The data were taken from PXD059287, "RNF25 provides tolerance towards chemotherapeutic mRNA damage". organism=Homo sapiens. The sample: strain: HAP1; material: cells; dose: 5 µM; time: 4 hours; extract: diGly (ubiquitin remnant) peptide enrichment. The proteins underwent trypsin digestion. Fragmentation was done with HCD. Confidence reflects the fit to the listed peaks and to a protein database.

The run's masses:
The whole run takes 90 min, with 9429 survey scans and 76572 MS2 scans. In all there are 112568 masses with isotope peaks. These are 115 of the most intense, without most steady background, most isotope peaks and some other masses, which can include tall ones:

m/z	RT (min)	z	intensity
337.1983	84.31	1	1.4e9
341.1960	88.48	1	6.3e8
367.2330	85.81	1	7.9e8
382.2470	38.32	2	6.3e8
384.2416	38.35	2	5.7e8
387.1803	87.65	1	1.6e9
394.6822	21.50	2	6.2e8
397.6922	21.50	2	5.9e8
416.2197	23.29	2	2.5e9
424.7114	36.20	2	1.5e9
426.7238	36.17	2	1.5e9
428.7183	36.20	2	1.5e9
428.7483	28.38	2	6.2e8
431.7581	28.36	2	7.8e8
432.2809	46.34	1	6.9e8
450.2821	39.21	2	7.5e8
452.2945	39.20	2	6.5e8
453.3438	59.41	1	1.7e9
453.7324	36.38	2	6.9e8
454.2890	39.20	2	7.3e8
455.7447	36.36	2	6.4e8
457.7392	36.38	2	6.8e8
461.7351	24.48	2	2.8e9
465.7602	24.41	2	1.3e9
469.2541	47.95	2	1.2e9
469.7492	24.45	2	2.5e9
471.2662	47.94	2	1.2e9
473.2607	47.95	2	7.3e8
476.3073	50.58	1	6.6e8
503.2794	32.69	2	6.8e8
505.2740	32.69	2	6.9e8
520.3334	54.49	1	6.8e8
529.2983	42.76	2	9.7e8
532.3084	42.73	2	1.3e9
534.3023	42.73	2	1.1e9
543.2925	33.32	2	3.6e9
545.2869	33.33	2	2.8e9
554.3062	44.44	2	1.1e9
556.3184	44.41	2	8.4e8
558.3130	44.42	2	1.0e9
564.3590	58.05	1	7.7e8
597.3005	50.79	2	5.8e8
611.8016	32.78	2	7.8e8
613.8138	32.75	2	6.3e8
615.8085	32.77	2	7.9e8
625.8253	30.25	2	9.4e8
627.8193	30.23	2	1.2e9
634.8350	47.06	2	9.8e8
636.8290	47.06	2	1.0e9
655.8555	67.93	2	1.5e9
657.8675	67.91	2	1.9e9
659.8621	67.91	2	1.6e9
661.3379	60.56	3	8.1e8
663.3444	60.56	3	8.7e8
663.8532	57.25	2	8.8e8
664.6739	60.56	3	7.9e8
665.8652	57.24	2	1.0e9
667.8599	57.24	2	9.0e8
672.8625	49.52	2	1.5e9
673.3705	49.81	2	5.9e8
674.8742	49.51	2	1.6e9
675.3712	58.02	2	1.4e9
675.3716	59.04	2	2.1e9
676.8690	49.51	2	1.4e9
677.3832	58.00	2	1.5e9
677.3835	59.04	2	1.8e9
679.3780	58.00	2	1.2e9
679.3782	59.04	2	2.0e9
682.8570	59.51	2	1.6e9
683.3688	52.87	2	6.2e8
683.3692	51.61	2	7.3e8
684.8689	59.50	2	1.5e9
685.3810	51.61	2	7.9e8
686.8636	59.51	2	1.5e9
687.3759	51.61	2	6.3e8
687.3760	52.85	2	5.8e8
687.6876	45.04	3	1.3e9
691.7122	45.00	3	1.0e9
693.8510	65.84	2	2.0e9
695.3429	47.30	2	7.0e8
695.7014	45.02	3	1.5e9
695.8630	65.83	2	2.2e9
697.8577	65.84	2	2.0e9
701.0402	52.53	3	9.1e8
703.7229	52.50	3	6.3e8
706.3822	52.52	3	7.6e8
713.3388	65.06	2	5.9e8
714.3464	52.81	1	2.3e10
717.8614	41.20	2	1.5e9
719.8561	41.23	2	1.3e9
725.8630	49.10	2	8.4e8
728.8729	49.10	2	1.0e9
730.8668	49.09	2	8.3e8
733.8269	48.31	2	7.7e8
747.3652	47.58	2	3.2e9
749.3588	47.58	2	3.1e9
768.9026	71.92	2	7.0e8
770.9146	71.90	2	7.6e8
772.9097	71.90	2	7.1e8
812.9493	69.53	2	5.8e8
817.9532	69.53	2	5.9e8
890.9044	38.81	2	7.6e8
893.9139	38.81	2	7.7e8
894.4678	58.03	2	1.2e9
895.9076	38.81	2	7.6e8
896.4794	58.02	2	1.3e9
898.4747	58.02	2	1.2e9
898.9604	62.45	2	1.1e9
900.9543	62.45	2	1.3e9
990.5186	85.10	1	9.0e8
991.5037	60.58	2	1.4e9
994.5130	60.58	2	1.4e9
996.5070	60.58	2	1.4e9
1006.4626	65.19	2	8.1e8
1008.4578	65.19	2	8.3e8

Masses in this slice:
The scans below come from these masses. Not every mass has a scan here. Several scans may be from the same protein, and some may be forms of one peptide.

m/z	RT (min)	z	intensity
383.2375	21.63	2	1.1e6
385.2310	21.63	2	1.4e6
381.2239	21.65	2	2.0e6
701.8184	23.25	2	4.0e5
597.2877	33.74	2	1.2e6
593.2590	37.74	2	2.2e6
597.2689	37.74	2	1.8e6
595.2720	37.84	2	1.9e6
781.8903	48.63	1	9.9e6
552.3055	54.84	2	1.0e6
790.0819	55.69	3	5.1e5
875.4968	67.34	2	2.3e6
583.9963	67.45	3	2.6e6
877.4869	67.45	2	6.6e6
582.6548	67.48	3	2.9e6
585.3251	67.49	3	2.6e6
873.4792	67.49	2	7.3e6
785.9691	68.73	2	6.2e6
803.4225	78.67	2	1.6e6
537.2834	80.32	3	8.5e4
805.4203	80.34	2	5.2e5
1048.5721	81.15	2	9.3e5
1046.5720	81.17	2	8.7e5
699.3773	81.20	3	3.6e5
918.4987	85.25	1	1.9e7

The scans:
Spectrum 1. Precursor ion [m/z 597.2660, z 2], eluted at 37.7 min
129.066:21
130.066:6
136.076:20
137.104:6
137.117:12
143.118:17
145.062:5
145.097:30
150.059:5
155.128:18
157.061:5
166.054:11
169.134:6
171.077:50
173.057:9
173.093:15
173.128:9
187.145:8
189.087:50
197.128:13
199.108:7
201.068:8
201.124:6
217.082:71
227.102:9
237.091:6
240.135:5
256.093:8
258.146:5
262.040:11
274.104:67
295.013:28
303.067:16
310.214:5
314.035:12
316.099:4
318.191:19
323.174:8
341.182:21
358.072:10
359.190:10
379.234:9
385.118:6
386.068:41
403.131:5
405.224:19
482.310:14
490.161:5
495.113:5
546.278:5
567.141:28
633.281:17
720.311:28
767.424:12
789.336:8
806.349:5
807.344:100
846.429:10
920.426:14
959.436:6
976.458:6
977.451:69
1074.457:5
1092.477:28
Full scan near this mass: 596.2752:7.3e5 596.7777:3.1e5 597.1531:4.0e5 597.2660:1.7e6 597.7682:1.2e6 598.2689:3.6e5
Interpreted peaks:
- 155.128: y1 +K[+8.0142]
- 318.191: y2 +Y
- 405.224: y3 +S
- 633.281: y4 +C[+125.0477]
- 720.311: y5 +S
- 807.344: y6 +S
- 920.426: y7 +L
- 977.451: y8 +G
- 1092.477: y9 +D
- 217.082: b2 +TD
- 274.104: b3 +G
- 137.117: y1-H2O
- 789.336: y6-H2O
- 959.436: y8-H2O
- 1074.457: y9-H2O
- 256.093: b3-H2O
- 189.087: a2
- 145.062: internal DG-CO
- 173.057: internal DG
- 173.128: internal LS-CO
- 201.124: internal LS
- 240.135: internal GLS-H2O
- 258.146: internal GLS
- 316.099: internal SC[+125.0477]
- 385.118: internal SSC[+125.0477]-H2O
- 403.131: internal SSC[+125.0477]
- 490.161: internal SSC[+125.0477]S
- 136.076: immonium Y
Proposed sequence: TDGLSSC[+125.0477]SYK[+8.0142]
Conf.: strong

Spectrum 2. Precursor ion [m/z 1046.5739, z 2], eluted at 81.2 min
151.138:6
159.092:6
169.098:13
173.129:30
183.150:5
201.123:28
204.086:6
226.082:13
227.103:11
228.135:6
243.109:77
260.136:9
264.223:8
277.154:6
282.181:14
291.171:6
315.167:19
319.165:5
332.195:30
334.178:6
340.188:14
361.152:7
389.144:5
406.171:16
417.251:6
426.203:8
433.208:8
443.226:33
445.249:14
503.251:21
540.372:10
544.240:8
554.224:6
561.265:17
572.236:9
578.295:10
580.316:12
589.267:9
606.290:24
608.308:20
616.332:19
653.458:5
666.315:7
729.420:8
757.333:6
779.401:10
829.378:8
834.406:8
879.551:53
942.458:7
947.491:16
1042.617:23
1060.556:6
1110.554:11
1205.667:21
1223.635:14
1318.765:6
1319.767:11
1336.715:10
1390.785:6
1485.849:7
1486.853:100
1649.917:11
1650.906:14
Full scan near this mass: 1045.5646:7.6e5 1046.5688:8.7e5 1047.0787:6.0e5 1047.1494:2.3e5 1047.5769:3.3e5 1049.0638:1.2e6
Interpreted peaks:
- 151.138: y1 +K(+4.03)
- 264.223: y2 +L
- 540.372: y4 +YI
- 653.458: y5 +L
- 879.551: y7 +PE
- 1042.617: y8 +Y
- 1318.765: y10 +LY
- 1486.853: y12 +PA
- 1649.917: y13 +Y
- 201.123: b2 +SL
- 315.167: b3 +N
- 443.226: b4 +Q
- 606.290: b5 +Y
- 426.203: b4-NH3
- 589.267: b5-NH3
- 173.129: a2
- 578.295: a5
- 169.098: internal PA
- 227.103: internal PE
- 228.135: internal LN
- 243.109: internal NQ
- 277.154: internal LY
- 282.181: internal PAL
- 340.188: internal PEL
- 406.171: internal NQY
- 445.249: internal YPAL
- 503.251: internal YPEL
- 608.308: internal PALYY
- 616.332: internal PELYI
- 729.420: internal PELYIL
Proposed sequence: SLNQYPALYYPELYILK(+4.03)
Conf.: very strong

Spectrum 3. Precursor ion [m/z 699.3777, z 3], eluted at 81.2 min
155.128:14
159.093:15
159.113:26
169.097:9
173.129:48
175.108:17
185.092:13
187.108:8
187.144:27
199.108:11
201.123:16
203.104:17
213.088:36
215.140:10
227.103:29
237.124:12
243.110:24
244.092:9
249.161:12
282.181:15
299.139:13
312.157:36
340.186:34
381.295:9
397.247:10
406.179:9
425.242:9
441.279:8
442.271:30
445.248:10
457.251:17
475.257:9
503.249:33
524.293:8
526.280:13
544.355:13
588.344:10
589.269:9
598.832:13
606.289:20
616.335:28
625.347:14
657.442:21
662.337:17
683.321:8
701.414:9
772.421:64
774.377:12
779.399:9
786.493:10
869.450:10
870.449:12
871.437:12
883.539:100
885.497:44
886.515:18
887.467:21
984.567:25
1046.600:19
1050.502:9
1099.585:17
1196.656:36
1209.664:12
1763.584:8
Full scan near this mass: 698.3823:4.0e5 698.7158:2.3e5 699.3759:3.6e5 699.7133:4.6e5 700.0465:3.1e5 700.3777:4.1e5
Compared with scan 2, this peptide measures about 3.98 Da heavier. Shared peaks include that scan's b2 and b5. Moved by the same mass: that scan's y4 to 544.355, y5 to 657.442, y7 to 883.539, y8 to 1046.600.
Interpreted peaks:
- 155.128: y1 +K(+8.01)
- 381.295: y3 +IL
- 544.355: y4 +Y
- 657.442: y5 +L
- 786.493: y6 +E
- 883.539: y7 +P
- 442.271: y7++
- 1046.600: y8 +Y
- 1209.664: y9 +Y
- 201.123: b2 +SL
- 606.289: b5 +NQY
- 774.377: b7 +PA
- 887.467: b8 +L
- 869.450: b8-H2O
- 173.129: a2
- 282.181: internal PAL
- 340.186: internal PEL
- 445.248: internal YPAL
- 503.249: internal YPEL
- 616.335: internal PELYI
Proposed sequence: SLNQYPALYYPELYILK(+8.01)
Conf.: very strong

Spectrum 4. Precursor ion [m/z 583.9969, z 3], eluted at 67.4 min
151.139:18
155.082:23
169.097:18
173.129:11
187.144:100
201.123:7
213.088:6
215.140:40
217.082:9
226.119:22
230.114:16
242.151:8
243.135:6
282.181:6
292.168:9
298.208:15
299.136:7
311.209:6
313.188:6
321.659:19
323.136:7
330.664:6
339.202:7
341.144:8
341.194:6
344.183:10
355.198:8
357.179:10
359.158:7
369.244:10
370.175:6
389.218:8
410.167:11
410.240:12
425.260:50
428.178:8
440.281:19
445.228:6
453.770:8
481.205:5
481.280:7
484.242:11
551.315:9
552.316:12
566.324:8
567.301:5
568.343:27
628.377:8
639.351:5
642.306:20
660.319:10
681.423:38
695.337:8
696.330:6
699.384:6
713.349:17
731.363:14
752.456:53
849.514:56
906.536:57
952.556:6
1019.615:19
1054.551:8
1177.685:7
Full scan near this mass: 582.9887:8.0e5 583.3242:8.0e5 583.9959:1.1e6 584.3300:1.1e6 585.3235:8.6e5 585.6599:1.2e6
Interpreted peaks:
- 151.139: y1 +K(+4.03)
- 298.208: y2 +F
- 369.244: y3 +A
- 440.281: y4 +A
- 568.343: y5 +Q
- 681.423: y6 +L
- 752.456: y7 +A
- 849.514: y8 +P
- 425.260: y8++
- 906.536: y9 +G
- 453.770: y9++
- 1019.615: y10 +L
- 1177.685: y12 +SA
- 215.140: b2 +TL
- 344.183: b3 +E
- 445.228: b4 +T
- 660.319: b6 +QS
- 731.363: b7 +A
- 551.315: y5-NH3
- 642.306: b6-H2O
- 713.349: b7-H2O
- 187.144: a2
- 155.082: internal GP
- 169.097: internal PA
- 226.119: internal GPA
- 230.114: internal TQ
- 242.151: internal LQ
- 243.135: internal LE
- 282.181: internal PAL
- 313.188: internal ALQ
- 339.202: internal ALGP
- 341.144: internal ETQ-H2O
- 359.158: internal ETQ
- 410.240: internal PALQ
- 481.280: internal PALQA
- 552.316: internal PALQAA
Proposed sequence: TLETQSALGPALQAAFK(+4.03)
Conf.: very strong

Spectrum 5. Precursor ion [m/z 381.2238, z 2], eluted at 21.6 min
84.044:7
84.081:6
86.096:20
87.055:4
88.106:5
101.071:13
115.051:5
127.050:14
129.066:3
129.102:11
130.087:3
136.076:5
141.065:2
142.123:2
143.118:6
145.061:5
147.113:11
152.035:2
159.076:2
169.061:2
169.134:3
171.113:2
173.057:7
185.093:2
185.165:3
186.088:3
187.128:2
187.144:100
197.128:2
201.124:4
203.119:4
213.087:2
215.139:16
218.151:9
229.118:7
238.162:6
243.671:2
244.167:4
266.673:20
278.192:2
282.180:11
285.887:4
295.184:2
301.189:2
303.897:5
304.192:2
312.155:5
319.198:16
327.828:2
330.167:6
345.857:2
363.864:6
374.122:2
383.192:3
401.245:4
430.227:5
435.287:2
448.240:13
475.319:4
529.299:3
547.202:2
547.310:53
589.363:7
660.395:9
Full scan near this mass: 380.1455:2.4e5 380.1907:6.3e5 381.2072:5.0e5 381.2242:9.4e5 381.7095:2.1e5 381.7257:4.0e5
Interpreted peaks:
- 147.113: y1 +K
- 218.151: y2 +A
- 319.198: y3 +T
- 448.240: y4 +E
- 547.310: y5 +V
- 660.395: y6 +L
- 215.139: b2 +TL
- 129.102: y1-H2O
- 130.087: y1-NH3
- 201.124: y2-NH3
- 301.189: y3-H2O
- 430.227: y4-H2O
- 529.299: y5-H2O
- 197.128: b2-H2O
- 187.144: a2
- 229.118: internal VE
- 312.155: internal VET-H2O
- 330.167: internal VET
- 84.044: immonium E-H2O
- 84.081: immonium K-NH3
- 86.096: immonium L/I
Proposed sequence: TLVETAK
Conf.: very strong

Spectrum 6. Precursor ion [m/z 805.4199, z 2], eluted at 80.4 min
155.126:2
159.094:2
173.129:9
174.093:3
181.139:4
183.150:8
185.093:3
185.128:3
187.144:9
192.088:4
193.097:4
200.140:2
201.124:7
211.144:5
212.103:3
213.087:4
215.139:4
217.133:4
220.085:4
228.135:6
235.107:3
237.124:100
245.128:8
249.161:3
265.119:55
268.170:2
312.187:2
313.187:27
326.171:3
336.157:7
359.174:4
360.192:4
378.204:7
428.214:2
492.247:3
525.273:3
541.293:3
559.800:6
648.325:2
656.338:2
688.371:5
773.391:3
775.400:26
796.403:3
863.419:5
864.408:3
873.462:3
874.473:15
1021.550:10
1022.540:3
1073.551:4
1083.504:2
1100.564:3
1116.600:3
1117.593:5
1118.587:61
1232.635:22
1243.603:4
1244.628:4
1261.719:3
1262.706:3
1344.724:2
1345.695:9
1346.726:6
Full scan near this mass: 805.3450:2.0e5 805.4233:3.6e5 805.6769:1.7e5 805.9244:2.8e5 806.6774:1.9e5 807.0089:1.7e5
Interpreted peaks:
- 185.128: y1 +R(+10.01)
- 313.187: y2 +Q
- 428.214: y3 +D
- 541.293: y4 +L
- 688.371: y5 +F
- 775.400: y6 +S
- 874.473: y7 +V
- 1021.550: y8 +F
- 1118.587: y9 +P
- 559.800: y9++
- 1232.635: y10 +N
- 265.119: b2 +TY
- 378.204: b3 +I
- 492.247: b4 +N
- 360.192: b3-H2O
- 237.124: a2
- 796.403: precursor-H2O++
- 200.140: internal IN-CO
- 212.103: internal NP
- 217.133: internal PF-CO
- 228.135: internal IN
- 235.107: internal SF
- 245.128: internal PF
- 359.174: internal NPF
Proposed sequence: TYINPFVSFLDQR(+10.01)
Conf.: strong
Lower-ranked matches: TYINPFVSFIDQR(+10.01) (very weak)
These differ only by I and L, which have the same mass.

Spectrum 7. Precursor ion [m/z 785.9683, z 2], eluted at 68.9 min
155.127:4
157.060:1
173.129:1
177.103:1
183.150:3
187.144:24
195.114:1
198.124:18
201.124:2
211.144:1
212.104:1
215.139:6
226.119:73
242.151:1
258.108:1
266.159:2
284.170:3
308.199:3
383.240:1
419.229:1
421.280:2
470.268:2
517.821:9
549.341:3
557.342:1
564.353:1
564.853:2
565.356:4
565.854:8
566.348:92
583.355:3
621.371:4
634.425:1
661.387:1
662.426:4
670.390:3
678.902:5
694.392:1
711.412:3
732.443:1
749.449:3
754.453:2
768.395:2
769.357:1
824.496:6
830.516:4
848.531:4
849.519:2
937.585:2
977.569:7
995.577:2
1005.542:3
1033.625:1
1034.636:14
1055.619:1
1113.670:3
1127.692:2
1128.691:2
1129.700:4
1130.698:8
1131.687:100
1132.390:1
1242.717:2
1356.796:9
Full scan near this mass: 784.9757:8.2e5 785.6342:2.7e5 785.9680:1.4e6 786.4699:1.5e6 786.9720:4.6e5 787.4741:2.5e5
Interpreted peaks:
- 155.127: y1 +K(+8.01)
- 284.170: y2 +E
- 383.240: y3 +V
- 470.268: y4 +S
- 583.355: y5 +L
- 711.412: y6 +Q
- 824.496: y7 +L
- 937.585: y8 +I
- 1034.636: y9 +P
- 517.821: y9++
- 1131.687: y10 +P
- 566.348: y10++
- 1356.796: y12 +PQ
- 678.902: y12++
- 215.139: b2 +TI
- 266.159: y2-H2O
- 694.392: y6-NH3
- 1113.670: y10-H2O
- 557.342: y10-H2O++
- 1242.717: y11-NH3
- 621.371: y11-H2O++
- 670.390: y12-NH3++
- 187.144: a2
- 173.129: internal LS-CO
- 183.150: internal IP-CO
- 195.114: internal PP
- 198.124: internal PQ-CO
- 201.124: internal LS
- 211.144: internal IP
- 226.119: internal PQ
- 242.151: internal LQ
- 308.199: internal PPI
- 421.280: internal PPIL
- 549.341: internal PPILQ
- 662.426: internal PPILQL
Proposed sequence: TIPQPPILQLSVEK(+8.01)
Conf.: very strong

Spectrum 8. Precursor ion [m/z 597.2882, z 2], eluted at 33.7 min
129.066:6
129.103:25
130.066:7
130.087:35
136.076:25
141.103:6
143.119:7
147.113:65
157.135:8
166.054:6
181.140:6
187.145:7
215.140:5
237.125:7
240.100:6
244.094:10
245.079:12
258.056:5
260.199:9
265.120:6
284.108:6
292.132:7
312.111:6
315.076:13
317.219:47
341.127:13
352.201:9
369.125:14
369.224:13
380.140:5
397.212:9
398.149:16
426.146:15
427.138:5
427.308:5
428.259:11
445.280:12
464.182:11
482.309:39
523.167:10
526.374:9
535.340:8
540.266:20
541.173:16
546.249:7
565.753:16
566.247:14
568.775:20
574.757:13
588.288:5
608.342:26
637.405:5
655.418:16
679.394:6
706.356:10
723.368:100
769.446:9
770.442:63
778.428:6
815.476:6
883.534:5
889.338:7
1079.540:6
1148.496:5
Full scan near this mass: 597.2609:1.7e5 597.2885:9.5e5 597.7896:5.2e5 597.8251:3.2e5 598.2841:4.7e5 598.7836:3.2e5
Interpreted peaks:
- 147.113: y1 +K
- 260.199: y2 +I
- 317.219: y3 +G
- 445.280: y4 +Q
- 608.342: y5 +Y
- 723.368: y6 +D
- 129.103: y1-H2O
- 130.087: y1-NH3
- 464.182: internal DYQG
- 136.076: immonium Y
Proposed sequence: C[+125.0477]K[+114.0429]DYQGIK
Conf.: strong

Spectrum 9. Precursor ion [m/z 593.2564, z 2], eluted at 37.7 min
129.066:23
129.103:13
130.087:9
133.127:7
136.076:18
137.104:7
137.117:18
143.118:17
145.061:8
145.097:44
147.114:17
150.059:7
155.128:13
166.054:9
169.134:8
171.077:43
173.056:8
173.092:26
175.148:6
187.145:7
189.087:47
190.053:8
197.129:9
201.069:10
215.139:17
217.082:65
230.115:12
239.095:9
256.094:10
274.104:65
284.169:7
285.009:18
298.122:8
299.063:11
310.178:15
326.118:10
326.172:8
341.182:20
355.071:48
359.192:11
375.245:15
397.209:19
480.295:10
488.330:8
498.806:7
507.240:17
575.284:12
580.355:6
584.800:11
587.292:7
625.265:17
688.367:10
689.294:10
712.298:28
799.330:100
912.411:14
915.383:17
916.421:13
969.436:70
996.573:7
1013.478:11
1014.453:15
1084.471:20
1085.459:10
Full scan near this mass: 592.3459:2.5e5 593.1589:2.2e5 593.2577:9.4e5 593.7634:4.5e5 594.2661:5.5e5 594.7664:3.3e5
Against scan 1, the neutral mass is about 8.02 Da lighter. Recurring here: scan 1's b2 and b3. Shifted by that mass: that scan's y1 to 147.114, y2 to 310.178, y3 to 397.209, y4 to 625.265, y5 to 712.298.
Interpreted peaks:
- 147.114: y1 +K
- 310.178: y2 +Y
- 397.209: y3 +S
- 625.265: y4 +C[+125.0477]
- 712.298: y5 +S
- 799.330: y6 +S
- 912.411: y7 +L
- 969.436: y8 +G
- 1084.471: y9 +D
- 217.082: b2 +TD
- 274.104: b3 +G
- 129.103: y1-H2O
- 130.087: y1-NH3
- 256.094: b3-H2O
- 189.087: a2
- 145.061: internal DG-CO
- 173.056: internal DG
- 136.076: immonium Y
Proposed sequence: TDGLSSC[+125.0477]SYK
Conf.: strong

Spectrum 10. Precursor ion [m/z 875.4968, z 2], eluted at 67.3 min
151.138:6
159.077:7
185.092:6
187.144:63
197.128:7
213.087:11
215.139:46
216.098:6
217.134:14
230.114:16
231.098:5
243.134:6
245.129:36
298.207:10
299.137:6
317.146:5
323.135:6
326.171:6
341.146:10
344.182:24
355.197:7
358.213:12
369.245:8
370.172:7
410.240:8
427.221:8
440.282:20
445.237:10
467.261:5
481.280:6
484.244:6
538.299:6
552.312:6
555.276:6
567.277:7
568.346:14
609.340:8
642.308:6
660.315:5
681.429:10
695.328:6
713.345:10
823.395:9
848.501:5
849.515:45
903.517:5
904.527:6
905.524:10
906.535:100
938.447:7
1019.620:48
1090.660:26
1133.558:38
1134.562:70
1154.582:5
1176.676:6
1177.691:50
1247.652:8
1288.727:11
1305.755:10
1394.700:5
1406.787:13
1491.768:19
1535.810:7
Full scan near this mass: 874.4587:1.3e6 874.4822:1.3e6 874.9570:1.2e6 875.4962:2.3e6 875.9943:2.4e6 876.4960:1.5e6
The same neutral mass as scan 4, at another charge and at about the same time. Recurring here: scan 4's y3, y4, y5, y6, y8, y9, y10 and y12.
Interpreted peaks:
- 151.138: y1 +K(+4.03)
- 298.207: y2 +F
- 369.245: y3 +A
- 440.282: y4 +A
- 568.346: y5 +Q
- 681.429: y6 +L
- 849.515: y8 +PA
- 906.535: y9 +G
- 1019.620: y10 +L
- 1090.660: y11 +A
- 1177.691: y12 +S
- 1305.755: y13 +Q
- 1406.787: y14 +T
- 215.139: b2 +TL
- 344.182: b3 +E
- 660.315: b6 +TQS
- 1288.727: y13-NH3
- 197.128: b2-H2O
- 326.171: b3-H2O
- 427.221: b4-H2O
- 555.276: b5-H2O
- 642.308: b6-H2O
- 713.345: b7-H2O
- 187.144: a2
- 159.077: internal SA
- 213.087: internal ET-H2O
- 216.098: internal QS
- 230.114: internal TQ
- 231.098: internal ET
- 243.134: internal LE
- 299.137: internal TQS-H2O
- 317.146: internal TQS
- 410.240: internal PALQ
- 481.280: internal PALQA
- 552.312: internal PALQAA
Proposed sequence: TLETQSALGPALQAAFK(+4.03)
Conf.: strong

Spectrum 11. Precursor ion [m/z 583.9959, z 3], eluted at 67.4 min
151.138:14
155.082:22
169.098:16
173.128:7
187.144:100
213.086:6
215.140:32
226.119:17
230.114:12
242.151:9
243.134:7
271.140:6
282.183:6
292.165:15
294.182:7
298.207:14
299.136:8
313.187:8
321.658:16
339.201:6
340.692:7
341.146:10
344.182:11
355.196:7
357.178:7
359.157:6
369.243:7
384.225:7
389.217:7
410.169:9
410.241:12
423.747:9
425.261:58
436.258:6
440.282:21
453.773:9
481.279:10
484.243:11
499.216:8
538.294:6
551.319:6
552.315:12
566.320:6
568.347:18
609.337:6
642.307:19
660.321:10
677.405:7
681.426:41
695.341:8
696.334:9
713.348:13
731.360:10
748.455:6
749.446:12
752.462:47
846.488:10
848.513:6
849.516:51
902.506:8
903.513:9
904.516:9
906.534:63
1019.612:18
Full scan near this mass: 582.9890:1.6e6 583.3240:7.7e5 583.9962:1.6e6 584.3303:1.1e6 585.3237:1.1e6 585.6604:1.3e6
Same precursor as scan 4 and at about the same time. Shared peaks include scan 4's y4, y6, y7, y8, y8++, y9, y9++ and y10.
Interpreted peaks:
- 151.138: y1 +K(+4.03)
- 298.207: y2 +F
- 369.243: y3 +A
- 440.282: y4 +A
- 681.426: y6 +LQ
- 752.462: y7 +A
- 849.516: y8 +P
- 425.261: y8++
- 906.534: y9 +G
- 453.773: y9++
- 1019.612: y10 +L
- 215.140: b2 +TL
- 344.182: b3 +E
- 660.321: b6 +TQS
- 731.360: b7 +A
- 551.319: y5-NH3
- 642.307: b6-H2O
- 713.348: b7-H2O
- 187.144: a2
- 155.082: internal GP
- 169.098: internal PA
- 226.119: internal GPA
- 230.114: internal TQ
- 242.151: internal LQ
- 243.134: internal LE
- 271.140: internal QAA
- 282.183: internal PAL
- 313.187: internal ALQ
- 339.201: internal ALGP
- 341.146: internal ETQ-H2O
- 359.157: internal ETQ
- 384.225: internal ALQA
- 410.241: internal PALQ
- 481.279: internal PALQA
- 552.315: internal PALQAA
Proposed sequence: TLETQSALGPALQAAFK(+4.03)
Conf.: very strong

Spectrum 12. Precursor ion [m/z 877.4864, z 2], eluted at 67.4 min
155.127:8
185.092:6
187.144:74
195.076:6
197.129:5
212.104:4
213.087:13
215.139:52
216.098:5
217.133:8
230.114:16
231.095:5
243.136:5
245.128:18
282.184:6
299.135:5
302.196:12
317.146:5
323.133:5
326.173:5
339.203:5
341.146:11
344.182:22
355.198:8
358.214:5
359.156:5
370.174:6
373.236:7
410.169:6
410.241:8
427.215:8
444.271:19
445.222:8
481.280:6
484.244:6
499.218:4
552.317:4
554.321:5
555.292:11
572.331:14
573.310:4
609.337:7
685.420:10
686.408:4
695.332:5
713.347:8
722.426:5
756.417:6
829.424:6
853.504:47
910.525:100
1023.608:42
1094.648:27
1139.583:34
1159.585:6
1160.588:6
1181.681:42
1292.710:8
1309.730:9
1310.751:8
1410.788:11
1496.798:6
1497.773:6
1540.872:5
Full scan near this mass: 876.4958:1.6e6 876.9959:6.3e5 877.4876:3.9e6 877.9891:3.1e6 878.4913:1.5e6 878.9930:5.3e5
Relative to scan 10, the neutral mass is about 3.98 Da heavier. Shared peaks include scan 10's b2 and b3. Moved by the same mass: scan 10's y4 to 444.271, y5 to 572.331, y6 to 685.420, y8 to 853.504, y9 to 910.525.
Interpreted peaks:
- 155.127: y1 +K(+8.01)
- 302.196: y2 +F
- 373.236: y3 +A
- 444.271: y4 +A
- 572.331: y5 +Q
- 685.420: y6 +L
- 853.504: y8 +PA
- 910.525: y9 +G
- 1023.608: y10 +L
- 1094.648: y11 +A
- 1181.681: y12 +S
- 1309.730: y13 +Q
- 1410.788: y14 +T
- 215.139: b2 +TL
- 344.182: b3 +E
- 197.129: b2-H2O
- 326.173: b3-H2O
- 427.215: b4-H2O
- 713.347: b7-H2O
- 187.144: a2
- 212.104: internal TQ-H2O
- 216.098: internal QS
- 230.114: internal TQ
- 243.136: internal LE
- 282.184: internal PAL
- 299.135: internal TQS-H2O
- 317.146: internal TQS
- 339.203: internal ALGP
- 341.146: internal ETQ-H2O
- 359.156: internal ETQ
- 410.241: internal PALQ
- 481.280: internal PALQA
- 552.317: internal PALQAA
Proposed sequence: TLETQSALGPALQAAFK(+8.01)
Conf.: very strong

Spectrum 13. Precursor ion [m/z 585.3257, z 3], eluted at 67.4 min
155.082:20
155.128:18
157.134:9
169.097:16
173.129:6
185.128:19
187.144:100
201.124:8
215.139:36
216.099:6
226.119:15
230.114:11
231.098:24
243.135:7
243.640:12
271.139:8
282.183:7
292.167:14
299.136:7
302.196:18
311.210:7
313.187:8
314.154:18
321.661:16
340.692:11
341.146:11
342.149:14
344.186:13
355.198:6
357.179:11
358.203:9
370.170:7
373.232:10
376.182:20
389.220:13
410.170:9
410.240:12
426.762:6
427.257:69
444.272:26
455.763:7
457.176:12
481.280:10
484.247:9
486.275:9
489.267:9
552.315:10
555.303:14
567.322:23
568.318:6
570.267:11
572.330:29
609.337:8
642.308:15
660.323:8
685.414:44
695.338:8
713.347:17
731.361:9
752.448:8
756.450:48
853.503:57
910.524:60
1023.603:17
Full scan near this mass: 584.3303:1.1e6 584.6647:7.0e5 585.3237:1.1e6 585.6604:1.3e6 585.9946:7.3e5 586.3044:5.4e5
The same neutral mass as scan 12, at another charge and at about the same time. Recurring here: scan 12's y2, y3, y4, y5, y6, y8, y9 and y10.
Interpreted peaks:
- 155.128: y1 +K(+8.01)
- 302.196: y2 +F
- 373.232: y3 +A
- 444.272: y4 +A
- 572.330: y5 +Q
- 685.414: y6 +L
- 756.450: y7 +A
- 853.503: y8 +P
- 427.257: y8++
- 910.524: y9 +G
- 455.763: y9++
- 1023.603: y10 +L
- 215.139: b2 +TL
- 344.186: b3 +E
- 660.323: b6 +TQS
- 731.361: b7 +A
- 555.303: y5-NH3
- 642.308: b6-H2O
- 713.347: b7-H2O
- 187.144: a2
- 155.082: internal GP
- 157.134: internal AL-CO
- 169.097: internal PA
- 185.128: internal AL
- 216.099: internal QS
- 226.119: internal GPA
- 230.114: internal TQ
- 231.098: internal ET
- 243.135: internal LE
- 271.139: internal QAA
- 282.183: internal PAL
- 313.187: internal ALQ
- 410.240: internal PALQ
- 481.280: internal PALQA
- 552.315: internal PALQAA
Proposed sequence: TLETQSALGPALQAAFK(+8.01)
Conf.: very strong

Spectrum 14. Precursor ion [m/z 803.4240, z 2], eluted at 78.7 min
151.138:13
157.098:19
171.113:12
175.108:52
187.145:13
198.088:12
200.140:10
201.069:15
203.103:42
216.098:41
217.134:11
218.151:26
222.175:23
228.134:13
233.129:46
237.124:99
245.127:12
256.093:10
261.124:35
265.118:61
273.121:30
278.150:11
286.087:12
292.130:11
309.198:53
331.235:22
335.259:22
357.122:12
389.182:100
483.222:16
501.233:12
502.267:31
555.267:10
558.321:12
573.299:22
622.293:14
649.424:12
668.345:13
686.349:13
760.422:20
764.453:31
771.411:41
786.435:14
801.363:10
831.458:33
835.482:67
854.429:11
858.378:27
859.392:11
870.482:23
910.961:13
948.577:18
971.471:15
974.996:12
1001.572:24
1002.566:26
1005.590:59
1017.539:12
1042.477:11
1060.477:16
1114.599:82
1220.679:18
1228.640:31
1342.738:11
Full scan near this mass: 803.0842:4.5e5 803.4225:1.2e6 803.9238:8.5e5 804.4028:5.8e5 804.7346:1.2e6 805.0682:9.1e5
Relative to scan 6, this peptide measures about 3.99 Da lighter. Shared peaks include that scan's b2. Shifted by that mass: that scan's y2 to 309.198, y6 to 771.411, y7 to 870.482, y8 to 1017.539, y9 to 1114.599.
Interpreted peaks:
- 309.198: y2 +QR(+6.02)
- 771.411: y6
- 870.482: y7 +V
- 1017.539: y8 +F
- 1114.599: y9 +P
- 1228.640: y10 +N
- 265.118: b2 +TY
- 237.124: a2
Proposed sequence: TYINPFVSFLDQR(+6.02)
Conf.: strong
Lower-ranked matches: TYINPFVSFIDQR(+6.02) (very weak)
These differ only by I and L, which have the same mass.

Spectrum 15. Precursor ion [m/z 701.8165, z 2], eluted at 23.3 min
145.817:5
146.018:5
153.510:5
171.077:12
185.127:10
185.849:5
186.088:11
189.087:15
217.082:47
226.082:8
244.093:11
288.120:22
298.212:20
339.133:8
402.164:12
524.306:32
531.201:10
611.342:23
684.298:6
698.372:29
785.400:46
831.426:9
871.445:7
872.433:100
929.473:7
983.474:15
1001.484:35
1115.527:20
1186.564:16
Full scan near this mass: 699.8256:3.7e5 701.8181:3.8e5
Interpreted peaks:
- 185.127: y1 +R(+10.01)
- 298.212: y2 +I
- 524.306: y4 +PE
- 611.342: y5 +S
- 698.372: y6 +S
- 785.400: y7 +S
- 872.433: y8 +S
- 1001.484: y9 +E
- 1115.527: y10 +N
- 1186.564: y11 +A
- 217.082: b2 +TD
- 288.120: b3 +A
- 402.164: b4 +N
- 531.201: b5 +E
- 983.474: y9-H2O
- 189.087: a2
- 186.088: internal AN
- 226.082: internal NE-H2O
- 244.093: internal NE
Proposed sequence: TDANESSSSPEIR(+10.01)
Conf.: very strong

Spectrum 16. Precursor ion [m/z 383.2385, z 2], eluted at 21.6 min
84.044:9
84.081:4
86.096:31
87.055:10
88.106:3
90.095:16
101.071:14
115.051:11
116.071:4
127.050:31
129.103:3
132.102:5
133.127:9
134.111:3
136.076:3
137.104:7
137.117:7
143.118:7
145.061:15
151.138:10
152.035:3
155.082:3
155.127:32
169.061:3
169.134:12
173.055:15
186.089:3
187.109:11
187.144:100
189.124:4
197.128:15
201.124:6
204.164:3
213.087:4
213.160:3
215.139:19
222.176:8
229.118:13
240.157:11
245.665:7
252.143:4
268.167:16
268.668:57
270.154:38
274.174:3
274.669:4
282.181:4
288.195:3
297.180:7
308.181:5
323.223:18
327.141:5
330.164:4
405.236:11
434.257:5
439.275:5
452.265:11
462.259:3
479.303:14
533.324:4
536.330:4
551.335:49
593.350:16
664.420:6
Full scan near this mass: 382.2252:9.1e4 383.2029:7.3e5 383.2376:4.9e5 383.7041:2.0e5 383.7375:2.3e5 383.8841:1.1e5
Against scan 5, this peptide measures about 4.03 Da heavier. Recurring here: that scan's b2. Moved by the same mass: that scan's y1 to 151.138, y2 to 222.176, y3 to 323.223, y4 to 452.265, y5 to 551.335.
Interpreted peaks:
- 151.138: y1 +K(+4.03)
- 222.176: y2 +A
- 323.223: y3 +T
- 452.265: y4 +E
- 551.335: y5 +V
- 664.420: y6 +L
- 215.139: b2 +TL
- 133.127: y1-H2O
- 134.111: y1-NH3
- 204.164: y2-H2O
- 434.257: y4-H2O
- 533.324: y5-H2O
- 197.128: b2-H2O
- 187.144: a2
- 330.164: internal VET
- 84.044: immonium E-H2O
- 86.096: immonium L/I
Proposed sequence: TLVETAK(+4.03)
Conf.: very strong

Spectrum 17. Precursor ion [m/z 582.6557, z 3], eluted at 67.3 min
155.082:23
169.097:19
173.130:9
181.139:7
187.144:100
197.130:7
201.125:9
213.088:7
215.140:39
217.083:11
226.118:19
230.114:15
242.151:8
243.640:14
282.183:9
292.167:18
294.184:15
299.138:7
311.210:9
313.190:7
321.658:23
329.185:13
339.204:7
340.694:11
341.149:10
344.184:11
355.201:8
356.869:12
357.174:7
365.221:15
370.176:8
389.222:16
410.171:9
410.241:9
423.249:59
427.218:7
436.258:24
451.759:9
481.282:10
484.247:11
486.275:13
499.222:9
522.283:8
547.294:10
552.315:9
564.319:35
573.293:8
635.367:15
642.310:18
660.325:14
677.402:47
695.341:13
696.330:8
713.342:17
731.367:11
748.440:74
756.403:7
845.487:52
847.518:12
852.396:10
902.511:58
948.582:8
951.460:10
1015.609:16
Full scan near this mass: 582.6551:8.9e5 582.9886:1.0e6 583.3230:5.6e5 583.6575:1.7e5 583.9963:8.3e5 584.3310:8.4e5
Relative to scan 11, the neutral mass is about 4.02 Da lighter. Recurring here: scan 11's b2, b3, b6 and b7. Shifted by that mass: that scan's y2 to 294.184, y3 to 365.221, y4 to 436.258, y6 to 677.402, y7 to 748.440.
Interpreted peaks:
- 294.184: y2 +FK
- 365.221: y3 +A
- 436.258: y4 +A
- 564.319: y5 +Q
- 677.402: y6 +L
- 339.204: y6++
- 748.440: y7 +A
- 845.487: y8 +P
- 423.249: y8++
- 902.511: y9 +G
- 451.759: y9++
- 1015.609: y10 +L
- 215.140: b2 +TL
- 344.184: b3 +E
- 573.293: b5 +TQ
- 660.325: b6 +S
- 731.367: b7 +A
- 547.294: y5-NH3
- 197.130: b2-H2O
- 427.218: b4-H2O
- 642.310: b6-H2O
- 713.342: b7-H2O
- 187.144: a2
- 155.082: internal GP
- 169.097: internal PA
- 226.118: internal GPA
- 230.114: internal TQ
- 242.151: internal LQ
- 282.183: internal PAL
- 313.190: internal ALQ
- 329.185: internal SALG
- 410.241: internal PALQ
- 481.282: internal PALQA
- 552.315: internal PALQAA
Proposed sequence: TLETQSALGPALQAAFK
Conf.: very strong

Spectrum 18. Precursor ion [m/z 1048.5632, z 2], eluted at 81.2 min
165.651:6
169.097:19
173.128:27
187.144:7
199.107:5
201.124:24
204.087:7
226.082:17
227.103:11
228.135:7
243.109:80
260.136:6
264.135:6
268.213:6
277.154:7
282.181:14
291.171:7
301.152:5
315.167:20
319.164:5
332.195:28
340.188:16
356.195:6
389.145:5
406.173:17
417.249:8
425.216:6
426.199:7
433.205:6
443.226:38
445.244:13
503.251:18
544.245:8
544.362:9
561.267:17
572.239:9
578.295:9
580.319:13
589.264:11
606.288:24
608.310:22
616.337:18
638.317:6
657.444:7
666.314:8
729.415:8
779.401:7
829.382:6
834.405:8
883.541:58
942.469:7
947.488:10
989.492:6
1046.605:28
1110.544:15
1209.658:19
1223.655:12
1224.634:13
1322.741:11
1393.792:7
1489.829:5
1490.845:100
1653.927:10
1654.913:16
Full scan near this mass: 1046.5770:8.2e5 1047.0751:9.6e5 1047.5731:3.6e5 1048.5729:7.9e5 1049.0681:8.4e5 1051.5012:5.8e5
Same neutral mass as scan 3, at another charge and at about the same time. The peaks in common include that scan's b2, b5, y4, y5, y7, y8 and y9.
Interpreted peaks:
- 268.213: y2 +LK(+8.01)
- 544.362: y4 +YI
- 657.444: y5 +L
- 883.541: y7 +PE
- 1046.605: y8 +Y
- 1209.658: y9 +Y
- 1322.741: y10 +L
- 1393.792: y11 +A
- 1490.845: y12 +P
- 1653.927: y13 +Y
- 201.124: b2 +SL
- 315.167: b3 +N
- 443.226: b4 +Q
- 606.288: b5 +Y
- 425.216: b4-H2O
- 426.199: b4-NH3
- 589.264: b5-NH3
- 173.128: a2
- 578.295: a5
- 169.097: internal PA
- 199.107: internal PE-CO
- 227.103: internal PE
- 228.135: internal LN
- 243.109: internal NQ
- 277.154: internal LY
- 282.181: internal PAL
- 340.188: internal PEL
- 356.195: internal LNQ
- 406.173: internal NQY
- 445.244: internal YPAL
- 503.251: internal YPEL
- 608.310: internal PALYY
- 616.337: internal PELYI
Proposed sequence: SLNQYPALYYPELYILK(+8.01)
Conf.: very strong

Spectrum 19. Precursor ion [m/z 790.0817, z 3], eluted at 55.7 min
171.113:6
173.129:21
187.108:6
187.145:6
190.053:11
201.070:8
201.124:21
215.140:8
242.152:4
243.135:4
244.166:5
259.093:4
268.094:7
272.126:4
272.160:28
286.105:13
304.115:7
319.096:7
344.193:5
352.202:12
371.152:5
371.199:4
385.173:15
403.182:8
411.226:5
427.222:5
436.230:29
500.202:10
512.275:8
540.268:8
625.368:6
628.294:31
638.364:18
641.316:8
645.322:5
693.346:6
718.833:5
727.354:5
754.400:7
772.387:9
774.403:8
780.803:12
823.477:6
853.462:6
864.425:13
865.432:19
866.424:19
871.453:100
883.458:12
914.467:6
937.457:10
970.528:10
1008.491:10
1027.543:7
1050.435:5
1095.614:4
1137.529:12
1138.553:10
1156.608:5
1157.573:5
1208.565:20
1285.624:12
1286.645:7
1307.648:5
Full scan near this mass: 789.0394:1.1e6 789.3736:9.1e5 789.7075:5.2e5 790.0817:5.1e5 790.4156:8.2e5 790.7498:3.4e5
Interpreted peaks:
- 244.166: y2 +PK
- 774.403: y7
- 871.453: y8 +P
- 436.230: y8++
- 970.528: y9 +V
- 304.115: b3 +(+42.01)-SSS
- 403.182: b4 +V
- 645.322: b5 +K(+114.04)
- 914.467: b8 +TPA
- 1027.543: b9 +L
- 1285.624: b11 +EE
- 242.152: y4-H2O++
- 427.222: y8-H2O++
- 754.400: y14-H2O++
- 853.462: y16-H2O++
- 286.105: b3-H2O
- 385.173: b4-H2O
- 628.294: b5-NH3
- 187.108: internal SV
- 215.140: internal LE-CO
- 243.135: internal LE
- 259.093: internal EE
- 344.193: internal K(+114.04)T
- 411.226: internal PALE
- 500.202: internal PGSEE
- 540.268: internal PALEE
Proposed sequence: (+42.01)-SSSVK(+114.04)TPALEELVPGSEEKPK
Conf.: very strong

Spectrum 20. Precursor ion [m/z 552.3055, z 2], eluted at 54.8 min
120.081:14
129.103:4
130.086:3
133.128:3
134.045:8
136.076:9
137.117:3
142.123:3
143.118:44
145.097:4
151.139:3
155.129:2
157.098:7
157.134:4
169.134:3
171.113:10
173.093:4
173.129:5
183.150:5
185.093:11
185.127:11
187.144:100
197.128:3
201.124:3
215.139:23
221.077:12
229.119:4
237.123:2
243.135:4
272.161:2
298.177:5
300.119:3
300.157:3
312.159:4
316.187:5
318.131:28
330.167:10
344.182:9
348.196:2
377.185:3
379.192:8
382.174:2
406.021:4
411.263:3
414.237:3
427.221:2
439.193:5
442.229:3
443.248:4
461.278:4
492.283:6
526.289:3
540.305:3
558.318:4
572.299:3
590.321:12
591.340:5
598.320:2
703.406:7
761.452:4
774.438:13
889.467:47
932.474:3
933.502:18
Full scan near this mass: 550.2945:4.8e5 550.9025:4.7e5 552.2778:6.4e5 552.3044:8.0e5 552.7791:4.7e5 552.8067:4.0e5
Interpreted peaks:
- 185.127: y1 +R(+10.01)
- 348.196: y2 +Y
- 461.278: y3 +L
- 590.321: y4 +E
- 703.406: y5 +I
- 774.438: y6 +A
- 889.467: y7 +D
- 215.139: b2 +TL
- 330.167: b3 +D
- 572.299: y4-H2O
- 197.128: b2-H2O
- 312.159: b3-H2O
- 187.144: a2
- 201.124: internal LD-CO
- 229.119: internal LD
- 243.135: internal IE
- 300.157: internal LDA
- 136.076: immonium Y
Proposed sequence: TLDAIELYR(+10.01)
Conf.: very strong

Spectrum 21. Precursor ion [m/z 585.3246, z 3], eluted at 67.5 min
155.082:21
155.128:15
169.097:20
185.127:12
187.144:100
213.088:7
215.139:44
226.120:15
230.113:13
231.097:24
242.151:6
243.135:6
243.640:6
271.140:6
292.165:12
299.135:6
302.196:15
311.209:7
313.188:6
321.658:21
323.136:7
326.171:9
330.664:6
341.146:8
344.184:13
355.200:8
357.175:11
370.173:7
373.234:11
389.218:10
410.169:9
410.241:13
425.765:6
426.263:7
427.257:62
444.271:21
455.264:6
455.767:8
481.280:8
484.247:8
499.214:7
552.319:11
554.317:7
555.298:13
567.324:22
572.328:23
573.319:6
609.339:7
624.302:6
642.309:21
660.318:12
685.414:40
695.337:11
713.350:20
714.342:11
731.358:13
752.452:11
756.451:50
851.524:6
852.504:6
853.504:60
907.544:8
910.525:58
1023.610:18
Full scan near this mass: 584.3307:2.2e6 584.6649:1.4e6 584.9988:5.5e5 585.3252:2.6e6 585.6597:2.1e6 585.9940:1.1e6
Same precursor as scan 13 and at about the same time. Shared peaks include scan 13's y5, y6, y7, y8, y8++, y9, y9++ and y10.
Interpreted peaks:
- 155.128: y1 +K(+8.01)
- 302.196: y2 +F
- 373.234: y3 +A
- 444.271: y4 +A
- 572.328: y5 +Q
- 685.414: y6 +L
- 756.451: y7 +A
- 853.504: y8 +P
- 427.257: y8++
- 910.525: y9 +G
- 455.767: y9++
- 1023.610: y10 +L
- 215.139: b2 +TL
- 344.184: b3 +E
- 660.318: b6 +TQS
- 731.358: b7 +A
- 426.263: y4-H2O
- 555.298: y5-NH3
- 326.171: b3-H2O
- 642.309: b6-H2O
- 713.350: b7-H2O
- 187.144: a2
- 155.082: internal GP
- 169.097: internal PA
- 185.127: internal AL
- 213.088: internal ET-H2O
- 226.120: internal GPA
- 230.113: internal TQ
- 231.097: internal ET
- 242.151: internal LQ
- 243.135: internal LE
- 271.140: internal QAA
- 313.188: internal ALQ
- 410.241: internal PALQ
- 481.280: internal PALQA
- 552.319: internal PALQAA
Proposed sequence: TLETQSALGPALQAAFK(+8.01)
Conf.: very strong

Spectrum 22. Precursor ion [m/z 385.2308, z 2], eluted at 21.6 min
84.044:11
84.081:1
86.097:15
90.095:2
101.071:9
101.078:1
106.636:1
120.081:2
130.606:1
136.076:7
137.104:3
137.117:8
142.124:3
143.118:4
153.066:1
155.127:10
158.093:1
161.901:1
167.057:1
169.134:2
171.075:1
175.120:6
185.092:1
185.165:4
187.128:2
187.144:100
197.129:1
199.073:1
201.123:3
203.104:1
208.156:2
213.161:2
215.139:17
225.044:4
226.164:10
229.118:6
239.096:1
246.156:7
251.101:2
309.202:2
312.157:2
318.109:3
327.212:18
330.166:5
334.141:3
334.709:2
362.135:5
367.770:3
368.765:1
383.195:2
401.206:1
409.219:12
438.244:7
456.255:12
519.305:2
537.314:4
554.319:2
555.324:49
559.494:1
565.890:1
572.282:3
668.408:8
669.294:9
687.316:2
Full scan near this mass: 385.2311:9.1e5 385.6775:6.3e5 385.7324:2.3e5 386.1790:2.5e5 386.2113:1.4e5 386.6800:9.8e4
Against scan 5, the neutral mass is about 8.01 Da heavier. Shared peaks include that scan's b2. Shifted by that mass: that scan's y1 to 155.127, y2 to 226.164, y3 to 327.212, y4 to 456.255, y5 to 555.324.
Interpreted peaks:
- 155.127: y1 +K(+8.01)
- 226.164: y2 +A
- 327.212: y3 +T
- 456.255: y4 +E
- 555.324: y5 +V
- 668.408: y6 +L
- 334.709: y6++
- 215.139: b2 +TL
- 137.117: y1-H2O
- 208.156: y2-H2O
- 309.202: y3-H2O
- 438.244: y4-H2O
- 537.314: y5-H2O
- 197.129: b2-H2O
- 187.144: a2
- 185.165: internal LV-CO
- 201.123: internal VE-CO
- 213.161: internal LV
- 229.118: internal VE
- 312.157: internal VET-H2O
- 330.166: internal VET
- 401.206: internal VETA
- 84.044: immonium E-H2O
- 86.097: immonium L/I
Proposed sequence: TLVETAK(+8.01)
Conf.: very strong

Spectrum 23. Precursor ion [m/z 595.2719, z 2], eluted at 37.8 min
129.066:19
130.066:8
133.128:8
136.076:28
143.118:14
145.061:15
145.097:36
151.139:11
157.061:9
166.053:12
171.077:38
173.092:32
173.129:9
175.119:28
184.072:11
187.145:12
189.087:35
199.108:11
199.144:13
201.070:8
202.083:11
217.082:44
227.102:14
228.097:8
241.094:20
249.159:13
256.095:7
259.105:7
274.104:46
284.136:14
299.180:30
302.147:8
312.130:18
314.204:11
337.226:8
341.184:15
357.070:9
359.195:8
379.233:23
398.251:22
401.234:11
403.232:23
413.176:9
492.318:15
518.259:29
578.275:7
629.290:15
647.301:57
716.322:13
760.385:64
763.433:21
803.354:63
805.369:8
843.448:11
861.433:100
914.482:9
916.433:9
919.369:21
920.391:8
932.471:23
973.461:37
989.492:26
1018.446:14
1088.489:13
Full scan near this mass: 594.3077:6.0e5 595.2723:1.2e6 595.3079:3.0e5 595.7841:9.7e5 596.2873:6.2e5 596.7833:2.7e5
Against scan 9, the neutral mass is about 4.03 Da heavier. Shared peaks include that scan's b2 and b3. Shifted by that mass: scan 9's y1 to 151.139, y2 to 314.204, y3 to 401.234, y4 to 629.290, y5 to 716.322.
Interpreted peaks:
- 151.139: y1 +K[+4.0251]
- 314.204: y2 +Y
- 401.234: y3 +S
- 629.290: y4 +C[+125.0477]
- 716.322: y5 +S
- 803.354: y6 +S
- 916.433: y7 +L
- 973.461: y8 +G
- 1088.489: y9 +D
- 217.082: b2 +TD
- 274.104: b3 +G
- 133.128: y1-H2O
- 256.095: b3-H2O
- 189.087: a2
- 136.076: immonium Y
Proposed sequence: TDGLSSC[+125.0477]SYK[+4.0251]
Conf.: strong

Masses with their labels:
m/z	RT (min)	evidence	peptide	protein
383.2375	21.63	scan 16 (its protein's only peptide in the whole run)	TLVETAK(+4.03)	PRELID1 (rests on one peptide)
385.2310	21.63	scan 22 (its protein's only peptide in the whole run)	TLVETAK(+8.01)	PRELID1 (rests on one peptide)
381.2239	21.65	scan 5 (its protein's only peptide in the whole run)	TLVETAK	PRELID1 (rests on one peptide)
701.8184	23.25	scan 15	TDANESSSSPEIR(+10.01)	L3MBTL3
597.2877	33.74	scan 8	C[+125.0477]K[+114.0429]DYQGIK	WDR35
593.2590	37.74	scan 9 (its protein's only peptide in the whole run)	TDGLSSC[+125.0477]SYK	B4GALT4 (rests on one peptide)
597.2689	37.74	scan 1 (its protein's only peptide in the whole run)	TDGLSSC[+125.0477]SYK[+8.0142]	B4GALT4 (rests on one peptide)
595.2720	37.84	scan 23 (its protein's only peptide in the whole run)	TDGLSSC[+125.0477]SYK[+4.0251]	B4GALT4 (rests on one peptide)
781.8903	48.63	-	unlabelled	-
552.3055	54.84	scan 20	TLDAIELYR(+10.01)	WDR35
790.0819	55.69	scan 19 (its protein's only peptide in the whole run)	(+42.01)-SSSVK(+114.04)TPALEELVPGSEEKPK	SLC35E2B (or a close relative) (rests on one peptide)
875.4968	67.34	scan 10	TLETQSALGPALQAAFK(+4.03)	SEC24A
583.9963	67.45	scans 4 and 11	TLETQSALGPALQAAFK(+4.03)	SEC24A
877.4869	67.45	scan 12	TLETQSALGPALQAAFK(+8.01)	SEC24A
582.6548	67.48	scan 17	TLETQSALGPALQAAFK	SEC24A
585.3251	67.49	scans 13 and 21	TLETQSALGPALQAAFK(+8.01)	SEC24A
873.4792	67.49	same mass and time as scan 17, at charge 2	TLETQSALGPALQAAFK	SEC24A
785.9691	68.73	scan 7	TIPQPPILQLSVEK(+8.01)	SEC24A
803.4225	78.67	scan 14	TYINPFVSFLDQR(+6.02)	SEC24A (or a close relative)
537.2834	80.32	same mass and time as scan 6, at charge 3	TYINPFVSFLDQR(+10.01)	SEC24A (or a close relative)
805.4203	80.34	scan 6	TYINPFVSFLDQR(+10.01)	SEC24A (or a close relative)
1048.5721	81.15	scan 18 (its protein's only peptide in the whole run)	SLNQYPALYYPELYILK(+8.01)	CDC25C (rests on one peptide)
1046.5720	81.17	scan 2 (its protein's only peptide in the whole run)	SLNQYPALYYPELYILK(+4.03)	CDC25C (rests on one peptide)
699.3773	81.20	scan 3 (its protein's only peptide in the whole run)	SLNQYPALYYPELYILK(+8.01)	CDC25C (rests on one peptide)
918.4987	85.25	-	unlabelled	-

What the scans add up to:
- Scans 4, 6, 7, 10, 11, 12, 13, 14, 17 and 21: 3 peptides of Protein transport protein Sec24A (SEC24A, O95486). These scans cover residues 436-448, 609-625 and 964-977 of its 1093 residues. 1 of the peptides could also come from a close relative.
- Scans 8 and 20: 2 peptides of WD repeat-containing protein 35 (WDR35, Q9P2L0). These scans cover residues 722-729 and 930-938 of its 1181 residues.